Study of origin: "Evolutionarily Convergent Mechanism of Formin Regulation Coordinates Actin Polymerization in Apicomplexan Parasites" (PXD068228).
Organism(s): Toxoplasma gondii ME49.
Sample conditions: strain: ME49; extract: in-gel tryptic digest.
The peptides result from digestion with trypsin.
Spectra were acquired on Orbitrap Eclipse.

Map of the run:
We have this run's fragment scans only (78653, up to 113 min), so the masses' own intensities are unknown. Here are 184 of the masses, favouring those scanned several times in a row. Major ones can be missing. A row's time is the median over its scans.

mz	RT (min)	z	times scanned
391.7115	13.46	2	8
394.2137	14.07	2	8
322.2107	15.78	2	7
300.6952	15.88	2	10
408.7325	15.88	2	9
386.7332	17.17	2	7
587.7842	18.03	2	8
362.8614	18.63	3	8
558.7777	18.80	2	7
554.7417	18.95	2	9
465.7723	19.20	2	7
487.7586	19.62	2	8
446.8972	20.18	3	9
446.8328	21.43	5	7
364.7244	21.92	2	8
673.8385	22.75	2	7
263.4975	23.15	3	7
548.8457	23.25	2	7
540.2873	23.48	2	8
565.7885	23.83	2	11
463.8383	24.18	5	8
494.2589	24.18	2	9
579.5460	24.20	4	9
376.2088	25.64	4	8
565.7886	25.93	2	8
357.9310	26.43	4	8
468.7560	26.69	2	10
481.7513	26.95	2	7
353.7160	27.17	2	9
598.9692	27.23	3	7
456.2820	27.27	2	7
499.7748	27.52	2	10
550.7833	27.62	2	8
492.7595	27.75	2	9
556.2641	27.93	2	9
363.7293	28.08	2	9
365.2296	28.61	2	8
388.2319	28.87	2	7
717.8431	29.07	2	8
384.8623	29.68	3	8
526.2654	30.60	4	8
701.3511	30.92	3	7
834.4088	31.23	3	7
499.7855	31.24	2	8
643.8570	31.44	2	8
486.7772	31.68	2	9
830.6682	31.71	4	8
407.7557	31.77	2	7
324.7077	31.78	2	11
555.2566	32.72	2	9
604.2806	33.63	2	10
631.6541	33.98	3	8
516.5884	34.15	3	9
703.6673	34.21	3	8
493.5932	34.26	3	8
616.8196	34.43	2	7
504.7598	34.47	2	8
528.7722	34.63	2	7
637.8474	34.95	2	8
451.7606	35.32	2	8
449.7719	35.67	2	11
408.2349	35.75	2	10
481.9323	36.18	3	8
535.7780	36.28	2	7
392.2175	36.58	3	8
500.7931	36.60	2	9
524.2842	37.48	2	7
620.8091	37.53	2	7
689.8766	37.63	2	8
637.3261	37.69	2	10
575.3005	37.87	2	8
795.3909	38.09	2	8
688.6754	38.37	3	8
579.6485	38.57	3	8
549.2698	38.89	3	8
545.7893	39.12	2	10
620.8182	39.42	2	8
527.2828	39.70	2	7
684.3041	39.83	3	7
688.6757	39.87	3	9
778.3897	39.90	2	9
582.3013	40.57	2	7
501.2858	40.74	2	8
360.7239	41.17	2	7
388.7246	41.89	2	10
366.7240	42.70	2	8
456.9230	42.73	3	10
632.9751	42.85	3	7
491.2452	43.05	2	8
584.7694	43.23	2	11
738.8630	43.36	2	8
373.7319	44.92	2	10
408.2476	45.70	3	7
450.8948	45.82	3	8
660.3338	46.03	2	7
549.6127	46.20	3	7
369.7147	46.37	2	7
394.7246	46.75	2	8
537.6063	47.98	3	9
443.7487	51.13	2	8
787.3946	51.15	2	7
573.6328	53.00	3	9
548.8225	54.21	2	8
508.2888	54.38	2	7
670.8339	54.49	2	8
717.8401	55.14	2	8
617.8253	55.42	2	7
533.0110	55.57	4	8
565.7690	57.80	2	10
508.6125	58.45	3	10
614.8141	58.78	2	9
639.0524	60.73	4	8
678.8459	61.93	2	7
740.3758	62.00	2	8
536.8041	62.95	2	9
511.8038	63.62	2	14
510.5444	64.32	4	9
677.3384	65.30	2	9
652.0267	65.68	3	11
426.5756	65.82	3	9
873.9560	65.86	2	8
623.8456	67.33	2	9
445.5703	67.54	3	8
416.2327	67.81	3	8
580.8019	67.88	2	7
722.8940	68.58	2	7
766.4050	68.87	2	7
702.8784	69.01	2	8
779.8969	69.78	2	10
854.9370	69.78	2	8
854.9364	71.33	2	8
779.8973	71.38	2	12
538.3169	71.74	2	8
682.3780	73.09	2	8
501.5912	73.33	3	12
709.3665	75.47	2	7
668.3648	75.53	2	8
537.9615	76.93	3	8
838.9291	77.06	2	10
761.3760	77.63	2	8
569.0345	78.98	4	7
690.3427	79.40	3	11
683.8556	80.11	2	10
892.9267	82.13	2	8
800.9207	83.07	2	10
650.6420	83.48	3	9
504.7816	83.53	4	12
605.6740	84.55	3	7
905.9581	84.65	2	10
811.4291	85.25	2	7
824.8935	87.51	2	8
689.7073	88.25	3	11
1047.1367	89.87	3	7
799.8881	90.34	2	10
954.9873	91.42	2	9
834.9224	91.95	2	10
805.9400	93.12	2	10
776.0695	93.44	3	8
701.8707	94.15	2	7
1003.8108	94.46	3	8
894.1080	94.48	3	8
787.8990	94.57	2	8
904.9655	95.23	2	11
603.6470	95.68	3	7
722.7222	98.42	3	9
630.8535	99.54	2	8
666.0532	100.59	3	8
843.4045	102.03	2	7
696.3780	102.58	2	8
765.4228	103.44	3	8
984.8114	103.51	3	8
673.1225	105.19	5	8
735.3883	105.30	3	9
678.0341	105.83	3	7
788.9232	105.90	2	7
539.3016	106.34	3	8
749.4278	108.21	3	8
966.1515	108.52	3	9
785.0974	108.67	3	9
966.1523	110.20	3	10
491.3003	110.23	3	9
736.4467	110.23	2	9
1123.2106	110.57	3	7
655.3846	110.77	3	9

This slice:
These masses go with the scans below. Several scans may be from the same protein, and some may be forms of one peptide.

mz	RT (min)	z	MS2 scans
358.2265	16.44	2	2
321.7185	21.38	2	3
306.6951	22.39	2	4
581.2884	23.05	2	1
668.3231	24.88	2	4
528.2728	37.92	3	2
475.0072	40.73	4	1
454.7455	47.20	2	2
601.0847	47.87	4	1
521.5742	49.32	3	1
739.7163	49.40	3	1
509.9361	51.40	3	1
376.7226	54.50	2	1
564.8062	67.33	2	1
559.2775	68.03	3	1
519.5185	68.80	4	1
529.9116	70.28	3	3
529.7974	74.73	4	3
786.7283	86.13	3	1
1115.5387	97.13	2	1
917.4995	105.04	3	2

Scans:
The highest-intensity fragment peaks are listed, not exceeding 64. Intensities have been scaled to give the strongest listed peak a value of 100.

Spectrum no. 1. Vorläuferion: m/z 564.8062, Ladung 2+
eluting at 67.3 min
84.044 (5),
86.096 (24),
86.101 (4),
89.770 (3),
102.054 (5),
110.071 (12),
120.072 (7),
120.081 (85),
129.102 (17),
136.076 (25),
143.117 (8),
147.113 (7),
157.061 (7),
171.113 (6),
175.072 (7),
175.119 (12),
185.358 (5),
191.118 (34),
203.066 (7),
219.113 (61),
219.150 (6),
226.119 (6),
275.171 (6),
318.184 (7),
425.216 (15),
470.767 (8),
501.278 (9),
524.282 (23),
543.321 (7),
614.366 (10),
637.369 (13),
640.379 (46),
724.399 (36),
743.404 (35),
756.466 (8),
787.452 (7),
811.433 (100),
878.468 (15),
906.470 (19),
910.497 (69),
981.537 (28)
Marked peaks: 175.119 (y1), 425.216 (y3), 524.282 (y4), 637.369 (y5), 724.399 (y6), 811.433 (y7), 910.497 (y8), 981.537 (y9), 219.113 (b2), 318.184 (b3), 191.118 (a2), 143.117 (internal AV-CO), 157.061 (internal SS-H2O), 171.113 (internal AV), 175.072 (internal SS), 86.096 (immonium L/I), 120.081 (immonium F), 136.076 (immonium Y)
Top hit: FAVSSLVYSR
Probability correct: 0.99
Source protein: WD domain, G-beta repeat-containing protein (TGME49_228400, S8EVA1)
Further peaks fit a co-eluting peptide: RVSSALEYFPTAPVR, charge 3, m/z 564.97; its peaks: 501.278 (b5), 543.321 (y5), 614.366 (b6), 640.379 (y6), 743.404 (b7), 906.470 (b8)

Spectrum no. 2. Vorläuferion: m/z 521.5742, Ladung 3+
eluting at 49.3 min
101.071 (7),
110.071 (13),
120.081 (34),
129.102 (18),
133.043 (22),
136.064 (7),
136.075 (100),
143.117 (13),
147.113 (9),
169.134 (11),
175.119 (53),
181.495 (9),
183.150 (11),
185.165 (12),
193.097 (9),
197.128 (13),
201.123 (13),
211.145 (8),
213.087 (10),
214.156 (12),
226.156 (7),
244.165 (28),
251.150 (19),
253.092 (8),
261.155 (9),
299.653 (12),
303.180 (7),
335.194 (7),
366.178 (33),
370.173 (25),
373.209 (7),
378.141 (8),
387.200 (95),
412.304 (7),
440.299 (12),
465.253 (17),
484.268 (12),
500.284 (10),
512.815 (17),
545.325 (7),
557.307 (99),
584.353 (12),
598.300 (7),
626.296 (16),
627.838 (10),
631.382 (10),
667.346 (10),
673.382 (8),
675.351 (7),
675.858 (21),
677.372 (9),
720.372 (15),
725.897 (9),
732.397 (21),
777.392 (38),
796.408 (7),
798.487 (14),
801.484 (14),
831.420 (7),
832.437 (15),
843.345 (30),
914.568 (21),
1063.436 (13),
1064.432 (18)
Marked peaks: 175.119 (y1), 387.200 (y3), 500.284 (y4), 557.307 (y5), 720.372 (y6), 777.392 (y7), 251.150 (b2), 366.178 (b3), 626.296 (b5), 843.345 (b7), 1063.436 (b9), 370.173 (y3-NH3), 598.300 (a5), 183.150 (internal IP-CO), 211.145 (internal IP), 213.087 (internal DP), 253.092 (internal HD), 110.071 (immonium H), 133.043 (immonium C(cam)), 136.075 (immonium Y)
Top hit: LHDPYC[Carbamidomethyl]GYGIPDR
Probability correct: 0.99
Source protein: Dipeptidyl peptidase 1 (CPC2, A0A125YLA1)

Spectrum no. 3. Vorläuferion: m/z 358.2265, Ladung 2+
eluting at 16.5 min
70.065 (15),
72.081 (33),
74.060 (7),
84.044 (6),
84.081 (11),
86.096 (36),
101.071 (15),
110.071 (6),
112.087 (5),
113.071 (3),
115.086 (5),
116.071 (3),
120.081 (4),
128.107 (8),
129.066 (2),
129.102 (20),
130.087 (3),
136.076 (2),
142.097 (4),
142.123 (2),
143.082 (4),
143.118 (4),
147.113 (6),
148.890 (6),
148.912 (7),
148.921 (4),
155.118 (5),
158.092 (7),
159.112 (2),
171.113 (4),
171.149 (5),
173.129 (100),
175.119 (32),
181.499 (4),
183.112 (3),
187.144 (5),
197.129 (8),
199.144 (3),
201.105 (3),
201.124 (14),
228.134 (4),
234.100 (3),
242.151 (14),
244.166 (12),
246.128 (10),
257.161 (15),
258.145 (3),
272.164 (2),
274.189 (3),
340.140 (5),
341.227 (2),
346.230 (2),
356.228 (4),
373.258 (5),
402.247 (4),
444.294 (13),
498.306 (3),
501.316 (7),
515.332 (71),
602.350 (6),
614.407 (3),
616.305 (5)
Marked peaks: 175.119 (y1), 274.189 (y2), 373.258 (y3), 444.294 (y4), 515.332 (y5), 614.407 (y6), 201.124 (b2), 272.164 (b3), 158.092 (y1-NH3), 257.161 (y2-NH3), 356.228 (y3-NH3), 498.306 (y5-NH3), 183.112 (b2-H2O), 74.060 (a1), 173.129 (a2), 244.166 (a3), 115.086 (internal AA-CO), 143.082 (internal AA), 143.118 (internal VA-CO), 171.113 (internal VA), 171.149 (internal VV-CO), 199.144 (internal VV), 242.151 (internal VAA), 72.081 (immonium V), 112.087 (immonium R-NH3)
Top hit: TVAAVVR
Probability correct: 0.99
Source protein: Dipeptidyl peptidase 1 (CPC2, A0A125YLA1)

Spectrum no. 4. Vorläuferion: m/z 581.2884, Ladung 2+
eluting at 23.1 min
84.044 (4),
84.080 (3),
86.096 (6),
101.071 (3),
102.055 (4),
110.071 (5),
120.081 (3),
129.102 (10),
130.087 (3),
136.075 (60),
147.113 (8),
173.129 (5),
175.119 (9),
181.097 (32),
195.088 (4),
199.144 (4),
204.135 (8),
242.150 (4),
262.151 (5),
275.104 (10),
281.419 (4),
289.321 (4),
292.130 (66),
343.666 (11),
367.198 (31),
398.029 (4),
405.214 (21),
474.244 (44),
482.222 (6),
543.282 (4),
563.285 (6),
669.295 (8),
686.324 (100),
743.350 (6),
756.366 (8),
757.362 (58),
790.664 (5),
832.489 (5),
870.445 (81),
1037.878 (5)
Marked peaks: 175.119 (y1), 474.244 (y4), 686.324 (y6), 343.666 (y6 2+), 757.362 (y7), 870.445 (y8), 292.130 (b2), 405.214 (b3), 669.295 (y6-NH3), 275.104 (b2-NH3), 242.150 (internal QL), 84.044 (immonium Q-NH3), 86.096 (immonium L/I), 101.071 (immonium Q), 136.075 (immonium Y)
Top hit: YQLAPDGQNR
Probability correct: 0.99
Source protein: Dipeptidyl peptidase 1 (CPC2, A0A125YLA1)

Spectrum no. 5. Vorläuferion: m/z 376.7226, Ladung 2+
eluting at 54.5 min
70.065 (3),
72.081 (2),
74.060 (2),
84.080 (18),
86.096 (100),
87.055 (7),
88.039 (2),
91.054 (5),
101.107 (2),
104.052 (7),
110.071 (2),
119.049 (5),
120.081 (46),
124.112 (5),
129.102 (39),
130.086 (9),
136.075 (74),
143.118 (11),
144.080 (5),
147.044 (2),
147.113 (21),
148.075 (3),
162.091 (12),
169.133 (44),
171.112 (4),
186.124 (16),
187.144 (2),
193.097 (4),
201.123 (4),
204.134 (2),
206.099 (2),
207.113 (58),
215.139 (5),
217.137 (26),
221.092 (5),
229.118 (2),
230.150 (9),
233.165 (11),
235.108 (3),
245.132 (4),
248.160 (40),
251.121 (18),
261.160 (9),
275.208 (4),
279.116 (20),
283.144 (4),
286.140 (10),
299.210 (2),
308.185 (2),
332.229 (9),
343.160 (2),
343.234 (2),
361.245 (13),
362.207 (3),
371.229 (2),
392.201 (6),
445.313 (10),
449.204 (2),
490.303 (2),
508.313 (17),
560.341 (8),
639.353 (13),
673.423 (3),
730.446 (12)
Marked peaks: -
Top hit: none found
Several fragments fit a peptide of similar m/z: SFYGLDLGKK, charge 3, m/z 376.54; its peaks: 147.113 (y1), 235.108 (b2), 275.208 (y2), 332.229 (y3), 445.313 (y4), 560.341 (y5), 673.423 (y6), 730.446 (y7)

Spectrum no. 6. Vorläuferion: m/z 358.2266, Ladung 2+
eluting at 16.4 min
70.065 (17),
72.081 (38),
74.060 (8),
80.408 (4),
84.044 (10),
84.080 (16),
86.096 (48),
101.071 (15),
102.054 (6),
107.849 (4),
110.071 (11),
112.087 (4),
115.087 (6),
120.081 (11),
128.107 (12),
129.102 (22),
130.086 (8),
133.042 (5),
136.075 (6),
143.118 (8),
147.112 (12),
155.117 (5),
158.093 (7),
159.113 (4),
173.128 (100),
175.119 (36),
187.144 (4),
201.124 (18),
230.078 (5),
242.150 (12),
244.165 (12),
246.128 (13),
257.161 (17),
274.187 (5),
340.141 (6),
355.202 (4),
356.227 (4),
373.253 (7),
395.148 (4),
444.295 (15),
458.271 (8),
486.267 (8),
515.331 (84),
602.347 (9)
The same precursor as scan 3 and at about the same time. Shared peaks include scan 3's b2, y1, y2, y3, y4 and y5.
Marked peaks: 175.119 (y1), 274.187 (y2), 373.253 (y3), 444.295 (y4), 515.331 (y5), 201.124 (b2), 158.093 (y1-NH3), 257.161 (y2-NH3), 356.227 (y3-NH3), 74.060 (a1), 173.128 (a2), 244.165 (a3), 242.150 (internal VAA), 72.081 (immonium V), 112.087 (immonium R-NH3)
Top hit: TVAAVVR
Probability correct: 0.99
Source protein: Dipeptidyl peptidase 1 (CPC2, A0A125YLA1)

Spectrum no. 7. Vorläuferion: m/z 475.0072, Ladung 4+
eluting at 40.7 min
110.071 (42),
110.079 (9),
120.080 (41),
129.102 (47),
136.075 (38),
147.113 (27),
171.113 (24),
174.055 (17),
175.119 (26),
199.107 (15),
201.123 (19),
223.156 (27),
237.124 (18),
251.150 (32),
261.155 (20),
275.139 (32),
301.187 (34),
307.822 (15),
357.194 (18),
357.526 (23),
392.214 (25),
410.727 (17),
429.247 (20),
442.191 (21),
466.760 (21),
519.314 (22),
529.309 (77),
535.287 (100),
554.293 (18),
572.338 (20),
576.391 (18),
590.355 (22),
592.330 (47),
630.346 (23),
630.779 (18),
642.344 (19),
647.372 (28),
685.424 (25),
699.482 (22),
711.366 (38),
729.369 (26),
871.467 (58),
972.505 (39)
Marked peaks: 175.119 (y1), 529.309 (y4), 871.467 (y7), 972.505 (y8), 535.287 (y9 2+), 357.194 (y9 3+), 642.344 (b6), 729.369 (b7), 199.107 (b4-NH3 2+), 711.366 (b7-H2O), 442.191 (internal PTNE), 357.526 (y9 3+ 13C)
Top hit: KVGEDLSVPTNEVPKER
Probability correct: 0.90
Source protein: Dipeptidyl peptidase 1 (CPC2, A0A125YLA1)

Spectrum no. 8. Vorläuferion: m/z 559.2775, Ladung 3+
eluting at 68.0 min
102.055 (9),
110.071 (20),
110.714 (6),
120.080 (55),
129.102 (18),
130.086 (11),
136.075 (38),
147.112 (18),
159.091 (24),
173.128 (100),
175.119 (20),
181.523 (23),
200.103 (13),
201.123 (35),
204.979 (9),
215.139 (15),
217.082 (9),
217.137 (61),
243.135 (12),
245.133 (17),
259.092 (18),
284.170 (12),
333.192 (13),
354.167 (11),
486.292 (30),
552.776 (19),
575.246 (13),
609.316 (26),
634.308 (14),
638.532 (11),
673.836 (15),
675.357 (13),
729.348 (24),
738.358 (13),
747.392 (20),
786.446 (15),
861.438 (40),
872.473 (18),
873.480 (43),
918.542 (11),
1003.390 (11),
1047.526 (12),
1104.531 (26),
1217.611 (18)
Marked peaks: 147.112 (y1), 634.308 (y5), 747.392 (y6), 861.438 (y7), 1047.526 (y8), 1104.531 (y9), 552.776 (y9 2+), 1217.611 (y10), 609.316 (y10 2+), 673.836 (y11 2+), 738.358 (y12 2+), 201.123 (b2), 129.102 (y1-H2O), 130.086 (y1-NH3), 729.348 (y12-H2O 2+), 173.128 (a2), 215.139 (internal LE-CO), 243.135 (internal LE), 259.092 (internal EE), 102.055 (immonium E), 159.091 (immonium W)
Top hit: SLEELGWNLEDKDK
Probability correct: 0.99
Source protein: TFIIS N-terminal domain-containing protein (TGME49_269710, S8EY76)

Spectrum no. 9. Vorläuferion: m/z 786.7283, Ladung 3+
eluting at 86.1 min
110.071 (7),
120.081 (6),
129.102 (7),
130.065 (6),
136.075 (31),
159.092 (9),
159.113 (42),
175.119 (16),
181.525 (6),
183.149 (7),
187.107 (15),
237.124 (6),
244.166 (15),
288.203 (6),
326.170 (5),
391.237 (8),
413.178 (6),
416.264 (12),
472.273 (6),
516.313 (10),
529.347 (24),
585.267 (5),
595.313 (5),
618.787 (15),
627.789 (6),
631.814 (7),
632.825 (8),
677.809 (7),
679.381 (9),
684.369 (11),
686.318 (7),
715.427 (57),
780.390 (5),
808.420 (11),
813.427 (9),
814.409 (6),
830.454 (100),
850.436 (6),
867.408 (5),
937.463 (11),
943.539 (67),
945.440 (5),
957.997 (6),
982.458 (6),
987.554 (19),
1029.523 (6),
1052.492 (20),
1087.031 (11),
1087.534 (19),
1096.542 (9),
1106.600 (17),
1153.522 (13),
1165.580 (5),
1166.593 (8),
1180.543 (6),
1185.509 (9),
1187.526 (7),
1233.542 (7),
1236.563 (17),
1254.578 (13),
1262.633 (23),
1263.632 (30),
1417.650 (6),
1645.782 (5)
Marked peaks: 175.119 (y1), 288.203 (y2), 516.313 (y4), 679.381 (y5), 808.420 (y6), 937.463 (y7), 1052.492 (y8), 1165.580 (y9), 1262.633 (y10), 631.814 (y10 2+), 684.369 (b7), 1096.542 (b10), 326.170 (internal PLD), 136.075 (immonium Y), 159.092 (immonium W), 1263.632 (y10 13C)
Top hit: KNLAADAPWEPLDEEYVEIR
Probability correct: 0.99
Source protein: Dipeptidyl peptidase 1 (CPC2, A0A125YLA1)

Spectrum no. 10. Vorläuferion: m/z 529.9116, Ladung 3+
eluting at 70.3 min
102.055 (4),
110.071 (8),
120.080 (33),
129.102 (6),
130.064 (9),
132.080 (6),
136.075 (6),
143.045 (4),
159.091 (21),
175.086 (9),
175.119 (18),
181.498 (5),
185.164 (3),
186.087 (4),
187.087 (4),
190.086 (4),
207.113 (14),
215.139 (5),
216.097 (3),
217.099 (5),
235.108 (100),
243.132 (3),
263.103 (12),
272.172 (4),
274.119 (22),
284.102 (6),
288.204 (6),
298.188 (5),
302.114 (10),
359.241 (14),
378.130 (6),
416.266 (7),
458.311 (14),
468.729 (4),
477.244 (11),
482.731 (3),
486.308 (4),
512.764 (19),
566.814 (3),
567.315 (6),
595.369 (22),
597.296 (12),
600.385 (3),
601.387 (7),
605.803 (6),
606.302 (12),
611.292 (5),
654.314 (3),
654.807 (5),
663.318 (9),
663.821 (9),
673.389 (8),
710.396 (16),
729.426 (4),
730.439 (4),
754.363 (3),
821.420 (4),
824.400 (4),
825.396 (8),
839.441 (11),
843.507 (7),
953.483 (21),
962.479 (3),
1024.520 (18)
Marked peaks: 175.119 (y1), 288.204 (y2), 359.241 (y3), 458.311 (y4), 595.369 (y5), 298.188 (y5 2+), 710.396 (y6), 839.441 (y7), 953.483 (y8), 477.244 (y8 2+), 1024.520 (y9), 512.764 (y9 2+), 605.803 (y10 2+), 663.318 (y11 2+), 263.103 (b2), 378.130 (b3), 821.420 (y7-H2O), 468.729 (y8-NH3 2+), 597.296 (y10-NH3 2+), 654.314 (y11-H2O 2+), 654.807 (y11-NH3 2+), 235.108 (a2), 186.087 (internal AN), 274.119 (internal DW-CO), 302.114 (internal DW), 102.055 (immonium E), 110.071 (immonium H), 120.080 (immonium F), 159.091 (immonium W), 663.821 (y11 2+ 13C)
Top hit: DFDWANEDHVALR
Probability correct: 0.99
Source protein: Dipeptidyl peptidase 1 (CPC2, A0A125YLA1)

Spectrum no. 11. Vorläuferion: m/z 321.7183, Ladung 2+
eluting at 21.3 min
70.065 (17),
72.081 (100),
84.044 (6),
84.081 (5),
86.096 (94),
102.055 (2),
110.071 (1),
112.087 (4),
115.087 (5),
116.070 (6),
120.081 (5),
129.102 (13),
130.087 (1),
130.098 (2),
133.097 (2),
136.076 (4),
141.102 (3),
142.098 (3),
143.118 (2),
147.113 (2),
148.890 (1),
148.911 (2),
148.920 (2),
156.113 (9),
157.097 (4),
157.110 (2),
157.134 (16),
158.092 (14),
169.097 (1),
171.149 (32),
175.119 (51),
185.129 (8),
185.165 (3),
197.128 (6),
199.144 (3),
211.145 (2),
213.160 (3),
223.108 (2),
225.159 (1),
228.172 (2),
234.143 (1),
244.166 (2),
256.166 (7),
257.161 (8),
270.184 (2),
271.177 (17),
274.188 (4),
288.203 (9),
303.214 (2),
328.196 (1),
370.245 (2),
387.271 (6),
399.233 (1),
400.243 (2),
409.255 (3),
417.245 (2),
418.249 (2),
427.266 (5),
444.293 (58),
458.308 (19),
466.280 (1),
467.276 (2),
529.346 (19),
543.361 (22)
Marked peaks: -
Top hit: no reliable match

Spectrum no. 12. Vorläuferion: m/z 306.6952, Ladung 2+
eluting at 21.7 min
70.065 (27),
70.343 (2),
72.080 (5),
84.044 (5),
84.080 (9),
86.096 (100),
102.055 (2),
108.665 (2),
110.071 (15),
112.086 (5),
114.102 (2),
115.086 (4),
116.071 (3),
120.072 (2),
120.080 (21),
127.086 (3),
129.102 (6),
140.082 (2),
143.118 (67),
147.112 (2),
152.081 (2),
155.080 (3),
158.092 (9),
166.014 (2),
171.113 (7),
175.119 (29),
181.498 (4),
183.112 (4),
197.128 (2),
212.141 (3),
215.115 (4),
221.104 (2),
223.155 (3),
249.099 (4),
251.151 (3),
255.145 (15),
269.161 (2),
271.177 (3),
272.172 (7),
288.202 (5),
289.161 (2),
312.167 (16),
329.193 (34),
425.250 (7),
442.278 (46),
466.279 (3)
Marked peaks: -
Top hit: no reliable match

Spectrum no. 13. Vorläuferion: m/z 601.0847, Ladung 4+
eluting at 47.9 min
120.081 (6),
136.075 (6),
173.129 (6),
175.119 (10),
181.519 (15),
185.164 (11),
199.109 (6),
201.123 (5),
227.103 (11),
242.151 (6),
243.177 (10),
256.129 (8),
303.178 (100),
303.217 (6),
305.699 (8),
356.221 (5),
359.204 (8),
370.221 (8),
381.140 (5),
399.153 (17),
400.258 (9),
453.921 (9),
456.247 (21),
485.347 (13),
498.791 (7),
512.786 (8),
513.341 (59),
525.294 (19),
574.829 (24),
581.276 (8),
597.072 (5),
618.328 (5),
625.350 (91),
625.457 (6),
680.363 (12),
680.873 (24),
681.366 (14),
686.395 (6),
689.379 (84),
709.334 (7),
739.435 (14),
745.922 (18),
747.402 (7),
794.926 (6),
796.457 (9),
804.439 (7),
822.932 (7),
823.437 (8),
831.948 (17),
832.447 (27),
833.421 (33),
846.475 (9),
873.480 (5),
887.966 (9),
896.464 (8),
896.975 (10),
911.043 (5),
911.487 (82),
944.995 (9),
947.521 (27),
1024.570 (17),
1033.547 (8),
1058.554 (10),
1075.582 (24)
Marked peaks: 175.119 (y1), 739.435 (y6), 370.221 (y6 2+), 1024.570 (y9), 512.786 (y9 2+), 689.379 (b11 2+), 831.948 (b14 2+), 525.294 (b4-H2O), 680.873 (b11-NH3 2+), 822.932 (b14-H2O 2+), 823.437 (b14-NH3 2+), 832.447 (b14 2+ 13C)
Top hit: ERRTPLEVPLWPTSRPPDVR
Probability correct: 0.60
Not ruled out: another sequence or form (0.40)
Source protein: Dipeptidyl peptidase 1 (CPC2, A0A125YLA1), if the peptide is right

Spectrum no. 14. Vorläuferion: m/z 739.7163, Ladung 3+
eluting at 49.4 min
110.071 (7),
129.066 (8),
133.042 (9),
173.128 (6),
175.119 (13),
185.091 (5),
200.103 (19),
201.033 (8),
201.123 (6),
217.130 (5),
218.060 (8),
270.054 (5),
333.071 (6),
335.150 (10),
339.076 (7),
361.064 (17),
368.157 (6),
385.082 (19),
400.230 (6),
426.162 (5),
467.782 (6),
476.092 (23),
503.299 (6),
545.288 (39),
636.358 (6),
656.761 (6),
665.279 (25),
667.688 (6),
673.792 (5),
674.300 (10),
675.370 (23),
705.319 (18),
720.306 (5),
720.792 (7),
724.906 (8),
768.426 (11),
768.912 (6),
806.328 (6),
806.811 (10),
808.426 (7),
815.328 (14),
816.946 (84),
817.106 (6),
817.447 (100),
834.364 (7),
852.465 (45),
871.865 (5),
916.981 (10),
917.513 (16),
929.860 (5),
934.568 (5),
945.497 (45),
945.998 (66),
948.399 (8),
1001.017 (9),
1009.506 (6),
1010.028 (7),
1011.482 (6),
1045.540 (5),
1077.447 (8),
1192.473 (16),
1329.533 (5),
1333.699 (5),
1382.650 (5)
Marked peaks: 175.119 (y1), 400.230 (y4), 934.568 (y9), 467.782 (y9 2+), 503.299 (y10 2+), 675.370 (y14 2+), 724.906 (y15 2+), 768.426 (y16 2+), 816.946 (y17 2+), 852.465 (y18 2+), 916.981 (y19 2+), 945.497 (y20 2+), 129.066 (b2), 200.103 (b3), 636.358 (y6-NH3), 808.426 (y17-NH3 2+), 1001.017 (y21-NH3 2+), 368.157 (b5-NH3), 665.279 (b8-NH3), 817.447 (y17 2+ 13C), 945.998 (y20 2+ 13C)
Top hit: GAAQGEAPSVGASEAPALPRPGAR
Probability correct: 0.99
Source protein: TFIIS N-terminal domain-containing protein (TGME49_269710, S8EY76)

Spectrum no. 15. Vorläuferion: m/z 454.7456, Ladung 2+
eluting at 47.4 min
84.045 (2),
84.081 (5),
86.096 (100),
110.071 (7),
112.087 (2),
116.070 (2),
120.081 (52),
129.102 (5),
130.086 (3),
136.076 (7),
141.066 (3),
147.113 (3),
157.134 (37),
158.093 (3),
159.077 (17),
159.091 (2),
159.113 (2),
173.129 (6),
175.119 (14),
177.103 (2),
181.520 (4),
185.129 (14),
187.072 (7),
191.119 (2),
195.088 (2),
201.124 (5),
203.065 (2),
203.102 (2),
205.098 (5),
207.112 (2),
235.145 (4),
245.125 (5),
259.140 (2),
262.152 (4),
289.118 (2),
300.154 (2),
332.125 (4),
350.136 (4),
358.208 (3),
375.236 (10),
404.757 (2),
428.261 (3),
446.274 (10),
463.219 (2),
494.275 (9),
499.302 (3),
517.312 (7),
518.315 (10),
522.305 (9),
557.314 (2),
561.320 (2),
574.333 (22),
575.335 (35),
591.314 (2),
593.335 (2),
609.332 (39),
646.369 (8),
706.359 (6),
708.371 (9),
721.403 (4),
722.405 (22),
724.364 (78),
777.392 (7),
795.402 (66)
Marked peaks: 175.119 (y1), 262.152 (y2), 375.236 (y3), 522.305 (y4), 609.332 (y5), 724.364 (y6), 795.402 (y7), 185.129 (b2), 300.154 (b3), 158.093 (y1-NH3), 245.125 (y2-NH3), 358.208 (y3-NH3), 706.359 (y6-H2O), 777.392 (y7-H2O), 157.134 (a2), 159.077 (internal AD-CO), 173.129 (internal LS-CO), 187.072 (internal AD), 201.124 (internal LS), 203.065 (internal DS), 332.125 (internal DSF-H2O), 350.136 (internal DSF), 463.219 (internal DSFL), 86.096 (immonium L/I), 112.087 (immonium R-NH3), 120.081 (immonium F)
Top hit: LADSFLSR
Probability correct: 0.99
Source protein: TFIIS N-terminal domain-containing protein (TGME49_269710, S8EY76)

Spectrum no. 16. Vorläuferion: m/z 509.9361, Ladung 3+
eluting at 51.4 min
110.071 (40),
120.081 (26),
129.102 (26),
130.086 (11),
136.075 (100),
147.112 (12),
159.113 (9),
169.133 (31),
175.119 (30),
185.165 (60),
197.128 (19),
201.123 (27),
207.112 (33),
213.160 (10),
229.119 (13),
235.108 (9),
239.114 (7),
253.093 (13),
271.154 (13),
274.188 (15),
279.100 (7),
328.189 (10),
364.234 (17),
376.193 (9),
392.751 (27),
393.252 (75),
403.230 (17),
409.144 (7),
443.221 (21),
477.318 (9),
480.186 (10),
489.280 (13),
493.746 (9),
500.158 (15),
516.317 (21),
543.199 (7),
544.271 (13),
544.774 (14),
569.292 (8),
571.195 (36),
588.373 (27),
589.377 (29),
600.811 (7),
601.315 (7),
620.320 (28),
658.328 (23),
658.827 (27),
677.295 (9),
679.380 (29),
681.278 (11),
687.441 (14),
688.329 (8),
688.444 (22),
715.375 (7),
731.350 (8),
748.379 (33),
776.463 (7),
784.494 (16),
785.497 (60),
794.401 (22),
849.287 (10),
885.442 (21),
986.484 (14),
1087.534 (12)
Marked peaks: 175.119 (y1), 376.193 (y4), 489.280 (y5), 620.320 (y6), 748.379 (y7), 885.442 (y8), 443.221 (y8 2+), 986.484 (y9), 493.746 (y9 2+), 1087.534 (y10), 544.271 (y10 2+), 600.811 (y11 2+), 658.328 (y12 2+), 213.160 (b2), 328.189 (b3), 271.154 (y3-H2O), 731.350 (y7-NH3), 185.165 (a2), 110.071 (immonium H), 544.774 (y10 2+ 13C), 601.315 (y11 2+ 13C), 658.827 (y12 2+ 13C)
Top hit: VIDITTHQMLSGGR
Probability correct: 0.99
Source protein: WD domain, G-beta repeat-containing protein (TGME49_228400, S8EVA1)

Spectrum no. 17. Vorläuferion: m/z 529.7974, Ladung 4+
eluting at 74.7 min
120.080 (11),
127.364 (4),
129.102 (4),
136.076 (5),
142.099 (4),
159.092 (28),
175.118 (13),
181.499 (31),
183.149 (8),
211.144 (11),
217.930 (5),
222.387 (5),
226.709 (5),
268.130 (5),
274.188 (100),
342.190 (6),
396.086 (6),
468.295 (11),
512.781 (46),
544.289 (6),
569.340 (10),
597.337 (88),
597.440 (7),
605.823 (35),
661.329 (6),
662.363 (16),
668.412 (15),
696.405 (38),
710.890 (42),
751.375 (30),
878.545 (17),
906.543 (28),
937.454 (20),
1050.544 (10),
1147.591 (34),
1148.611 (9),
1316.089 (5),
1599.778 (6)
Marked peaks: 175.118 (y1), 274.188 (y2), 512.781 (y9 2+), 342.190 (y9 3+), 605.823 (y10 2+), 662.363 (y11 2+), 710.890 (y12 2+), 468.295 (b4), 597.337 (b5), 696.405 (b6), 906.543 (b8), 569.340 (a5), 668.412 (a6), 878.545 (a8), 183.149 (internal PL-CO), 211.144 (internal PL), 159.092 (immonium W)
Top hit: RTPLEVPLWPTSRPPDVR
Probability correct: 0.90
Source protein: Dipeptidyl peptidase 1 (CPC2, A0A125YLA1)

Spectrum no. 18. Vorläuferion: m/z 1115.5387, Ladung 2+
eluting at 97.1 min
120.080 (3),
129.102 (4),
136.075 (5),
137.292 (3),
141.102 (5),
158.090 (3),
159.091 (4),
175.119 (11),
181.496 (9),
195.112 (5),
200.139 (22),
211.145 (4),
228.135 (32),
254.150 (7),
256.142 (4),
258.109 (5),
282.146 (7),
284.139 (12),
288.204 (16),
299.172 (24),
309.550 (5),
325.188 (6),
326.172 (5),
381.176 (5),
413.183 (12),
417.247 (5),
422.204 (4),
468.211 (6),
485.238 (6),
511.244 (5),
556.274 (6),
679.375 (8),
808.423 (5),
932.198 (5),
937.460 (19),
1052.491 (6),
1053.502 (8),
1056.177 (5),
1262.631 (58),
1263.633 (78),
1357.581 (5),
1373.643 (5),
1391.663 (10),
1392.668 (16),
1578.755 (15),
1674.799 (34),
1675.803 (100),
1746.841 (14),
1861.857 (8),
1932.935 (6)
Against scan 9, this peptide measures about 128.10 Da lighter. Recurring here: that scan's y1, y2, y5, y6, y7, y8 and y10. Moved by the same mass: that scan's b7 to 556.274 (b6 here).
Marked peaks: 175.119 (y1), 288.204 (y2), 417.247 (y3), 679.375 (y5), 808.423 (y6), 937.460 (y7), 1052.491 (y8), 1262.631 (y10), 1391.663 (y11), 1674.799 (y13), 228.135 (b2), 299.172 (b3), 485.238 (b5), 556.274 (b6), 158.090 (y1-NH3), 282.146 (b3-NH3), 468.211 (b5-NH3), 200.139 (a2), 211.145 (internal PL), 256.142 (internal PW-CO), 258.109 (internal AAD), 284.139 (internal PW), 326.172 (internal PLD), 413.183 (internal PWE), 136.075 (immonium Y), 159.091 (immonium W), 1263.633 (y10 13C), 1392.668 (y11 13C)
Top hit: NLAADAPWEPLDEEYVEIR
Probability correct: 0.99
Source protein: Dipeptidyl peptidase 1 (CPC2, A0A125YLA1)

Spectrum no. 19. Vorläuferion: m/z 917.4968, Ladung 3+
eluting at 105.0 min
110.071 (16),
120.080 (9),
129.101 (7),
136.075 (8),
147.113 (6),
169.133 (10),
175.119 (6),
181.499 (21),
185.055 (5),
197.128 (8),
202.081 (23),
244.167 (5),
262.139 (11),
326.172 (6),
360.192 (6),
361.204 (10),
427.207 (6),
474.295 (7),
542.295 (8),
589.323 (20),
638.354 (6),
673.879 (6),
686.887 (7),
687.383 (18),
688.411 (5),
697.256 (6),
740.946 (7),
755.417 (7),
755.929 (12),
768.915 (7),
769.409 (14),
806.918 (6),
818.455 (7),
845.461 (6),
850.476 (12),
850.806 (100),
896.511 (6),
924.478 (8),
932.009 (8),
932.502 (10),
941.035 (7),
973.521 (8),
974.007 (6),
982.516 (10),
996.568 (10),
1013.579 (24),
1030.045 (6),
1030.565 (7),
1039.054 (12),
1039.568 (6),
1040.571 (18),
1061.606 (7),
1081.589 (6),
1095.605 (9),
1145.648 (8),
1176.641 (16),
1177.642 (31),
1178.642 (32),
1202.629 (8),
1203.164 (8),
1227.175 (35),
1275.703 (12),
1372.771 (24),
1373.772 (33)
Marked peaks: 147.113 (y1), 262.139 (y2), 361.204 (y3), 474.295 (y4), 688.411 (y6), 1013.579 (y9), 1176.641 (y10), 1275.703 (y11), 638.354 (y11 2+), 1372.771 (y12), 686.887 (y12 2+), 755.417 (y13 2+), 202.081 (b2), 129.101 (y1-H2O), 996.568 (y9-NH3), 932.009 (y17-NH3 2+), 185.055 (b2-NH3), 326.172 (internal PVE), 360.192 (internal PVY), 542.295 (internal PPSFI), 110.071 (immonium H), 120.080 (immonium F), 136.075 (immonium Y), 1373.772 (y12 13C)
Top hit: SNPPSFIQGLTVHPVYPVETLIVDK
Probability correct: 0.90
Source protein: WD domain, G-beta repeat-containing protein (TGME49_228400, S8EVA1)

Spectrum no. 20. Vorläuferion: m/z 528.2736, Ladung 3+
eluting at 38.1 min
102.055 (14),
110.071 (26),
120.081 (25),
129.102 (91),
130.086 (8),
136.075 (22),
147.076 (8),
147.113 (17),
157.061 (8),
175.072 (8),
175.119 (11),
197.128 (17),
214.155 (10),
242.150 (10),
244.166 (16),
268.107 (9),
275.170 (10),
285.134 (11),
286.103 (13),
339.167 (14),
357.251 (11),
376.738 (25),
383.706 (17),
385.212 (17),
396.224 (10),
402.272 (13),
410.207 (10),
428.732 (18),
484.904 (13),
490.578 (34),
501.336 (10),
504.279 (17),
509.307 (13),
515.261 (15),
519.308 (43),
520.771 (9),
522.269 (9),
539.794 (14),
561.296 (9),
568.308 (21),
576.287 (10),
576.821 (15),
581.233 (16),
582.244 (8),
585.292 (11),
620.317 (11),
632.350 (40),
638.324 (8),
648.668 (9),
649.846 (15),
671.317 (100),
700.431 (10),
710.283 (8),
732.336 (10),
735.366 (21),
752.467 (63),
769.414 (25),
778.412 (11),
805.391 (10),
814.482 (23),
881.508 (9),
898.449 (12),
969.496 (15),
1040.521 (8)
Marked peaks: 175.119 (y1), 632.350 (y5), 769.414 (y6), 385.212 (y6 2+), 898.449 (y7), 969.496 (y8), 1040.521 (y9), 520.771 (y9 2+), 585.292 (y10 2+), 671.317 (y12 2+), 735.366 (y13 2+), 490.578 (y13 3+), 576.287 (y10-H2O 2+), 396.224 (b4-H2O), 522.269 (prec-H2O 3+), 102.055 (immonium E), 110.071 (immonium H)
Top hit: LKGDEAAEHLAC[Carbamidomethyl]LR
Probability correct: 0.99
Source protein: TFIIS N-terminal domain-containing protein (TGME49_269710, S8EY76)

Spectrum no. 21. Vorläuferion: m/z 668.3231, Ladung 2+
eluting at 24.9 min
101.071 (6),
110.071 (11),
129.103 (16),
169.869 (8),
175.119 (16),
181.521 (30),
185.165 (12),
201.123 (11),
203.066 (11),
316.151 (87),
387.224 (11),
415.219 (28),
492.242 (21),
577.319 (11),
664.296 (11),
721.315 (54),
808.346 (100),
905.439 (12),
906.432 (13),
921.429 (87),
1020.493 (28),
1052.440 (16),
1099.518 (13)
Marked peaks: 492.242 (y5), 664.296 (y7), 721.315 (y8), 808.346 (y9), 921.429 (y10), 1020.493 (y11), 203.066 (b2), 316.151 (b3), 415.219 (b4), 129.103 (y1-H2O), 387.224 (a4), 201.123 (internal LS)
Top hit: SDIVLSGGDSGNSK
Probability correct: 0.99
Source protein: WD domain, G-beta repeat-containing protein (TGME49_228400, S8EVA1)

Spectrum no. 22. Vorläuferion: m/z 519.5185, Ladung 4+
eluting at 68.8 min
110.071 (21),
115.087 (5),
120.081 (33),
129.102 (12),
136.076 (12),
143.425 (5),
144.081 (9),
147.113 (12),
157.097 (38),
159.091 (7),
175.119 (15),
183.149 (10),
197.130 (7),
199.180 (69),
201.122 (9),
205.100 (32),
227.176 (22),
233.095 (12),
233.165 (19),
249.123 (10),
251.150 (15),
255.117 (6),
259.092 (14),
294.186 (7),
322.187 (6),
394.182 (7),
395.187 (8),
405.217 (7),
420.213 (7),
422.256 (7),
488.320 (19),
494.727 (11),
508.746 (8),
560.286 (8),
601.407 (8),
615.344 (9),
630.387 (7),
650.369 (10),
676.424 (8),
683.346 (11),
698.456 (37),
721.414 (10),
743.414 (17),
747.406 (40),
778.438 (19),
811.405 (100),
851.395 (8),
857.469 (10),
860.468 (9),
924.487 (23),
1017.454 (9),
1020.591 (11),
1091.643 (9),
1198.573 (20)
Marked peaks: 175.119 (y1), 488.320 (y4), 601.407 (y5), 698.456 (y6), 1020.591 (y9), 1091.643 (y10), 650.369 (y12 2+), 743.414 (y13 2+), 857.469 (y15 2+), 233.095 (b2), 205.100 (a2), 394.182 (internal AGHQ), 110.071 (immonium H), 159.091 (immonium W)
Top hit: TMEEVWAHAGHQPLLISR
Probability correct: 0.99
Source protein: Dipeptidyl peptidase 1 (CPC2, A0A125YLA1)

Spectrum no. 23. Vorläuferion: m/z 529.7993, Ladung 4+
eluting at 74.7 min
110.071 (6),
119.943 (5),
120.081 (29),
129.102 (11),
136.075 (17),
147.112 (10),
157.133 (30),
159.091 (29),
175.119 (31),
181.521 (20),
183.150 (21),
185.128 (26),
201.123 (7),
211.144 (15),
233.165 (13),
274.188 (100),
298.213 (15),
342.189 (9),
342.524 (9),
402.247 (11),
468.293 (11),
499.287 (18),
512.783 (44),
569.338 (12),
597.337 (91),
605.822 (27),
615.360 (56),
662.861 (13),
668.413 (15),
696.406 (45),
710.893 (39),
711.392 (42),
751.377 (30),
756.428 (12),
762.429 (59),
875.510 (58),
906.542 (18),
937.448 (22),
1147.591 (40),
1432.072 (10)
Same precursor as scan 17 and at about the same time. Shared peaks include scan 17's b6, b8, y1, y2, y9 2+, y9 3+, y10 2+ and y12 2+.
Marked peaks: 175.119 (y1), 274.188 (y2), 512.783 (y9 2+), 342.189 (y9 3+), 605.822 (y10 2+), 710.893 (y12 2+), 468.293 (b4), 597.337 (b5), 696.406 (b6), 906.542 (b8), 569.338 (a5), 668.413 (a6), 183.150 (internal PL-CO), 211.144 (internal PL), 159.091 (immonium W), 342.524 (y9 3+ 13C), 711.392 (y12 2+ 13C)
Top hit: RTPLEVPLWPTSRPPDVR
Probability correct: 0.90
Source protein: Dipeptidyl peptidase 1 (CPC2, A0A125YLA1)
Further peaks fit a co-eluting peptide: AILFNVINR, charge 2, m/z 530.32; its peaks: 185.128 (b2), 298.213 (b3), 402.247 (y3), 615.360 (y5), 762.429 (y6), 875.510 (y7)

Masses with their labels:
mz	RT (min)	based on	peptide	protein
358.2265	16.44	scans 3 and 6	TVAAVVR	CPC2
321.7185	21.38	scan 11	no label	-
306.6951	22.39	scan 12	no label	-
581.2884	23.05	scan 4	YQLAPDGQNR	CPC2
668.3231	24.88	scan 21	SDIVLSGGDSGNSK	WD domain, G-beta repeat-containing protein (S8EVA1)
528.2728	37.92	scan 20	LKGDEAAEHLAC[Carbamidomethyl]LR	TFIIS N-terminal domain-containing protein (S8EY76)
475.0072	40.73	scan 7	KVGEDLSVPTNEVPKER	CPC2
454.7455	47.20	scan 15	LADSFLSR	TFIIS N-terminal domain-containing protein (S8EY76)
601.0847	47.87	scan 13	ERRTPLEVPLWPTSRPPDVR (uncertain)	CPC2, if the peptide is right
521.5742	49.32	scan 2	LHDPYC[Carbamidomethyl]GYGIPDR	CPC2
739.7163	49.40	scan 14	GAAQGEAPSVGASEAPALPRPGAR	TFIIS N-terminal domain-containing protein (S8EY76)
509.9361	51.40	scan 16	VIDITTHQMLSGGR	WD domain, G-beta repeat-containing protein (S8EVA1)
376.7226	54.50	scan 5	no label	-
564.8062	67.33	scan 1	FAVSSLVYSR	WD domain, G-beta repeat-containing protein (S8EVA1)
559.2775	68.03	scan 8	SLEELGWNLEDKDK	TFIIS N-terminal domain-containing protein (S8EY76)
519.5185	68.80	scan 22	TMEEVWAHAGHQPLLISR	CPC2
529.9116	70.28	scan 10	DFDWANEDHVALR	CPC2
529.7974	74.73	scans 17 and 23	RTPLEVPLWPTSRPPDVR	CPC2
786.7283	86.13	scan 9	KNLAADAPWEPLDEEYVEIR	CPC2
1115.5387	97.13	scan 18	NLAADAPWEPLDEEYVEIR	CPC2
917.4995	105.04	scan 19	SNPPSFIQGLTVHPVYPVETLIVDK	WD domain, G-beta repeat-containing protein (S8EVA1)

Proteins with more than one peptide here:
- Scans 1, 16, 19 and 21: 4 peptides of WD domain, G-beta repeat-containing protein (TGME49_228400, S8EVA1). These scans cover residues 133-142, 269-282, 321-345 and 435-448 of its 632 residues.
- Scans 2, 3, 4, 6, 7, 9, 10, 17, 18, 22 and 23: 9 peptides of Dipeptidyl peptidase 1 (CPC2, A0A125YLA1). These scans cover residues 83-95, 163-172, 233-294, 300-317 and 357-369 of its 753 residues. Scan 13 may belong here too.
- Scans 8, 14, 15 and 20: 4 peptides of TFIIS N-terminal domain-containing protein (TGME49_269710, S8EY76). These scans cover residues 1131-1162, 1211-1224 and 1295-1308 of its 1612 residues.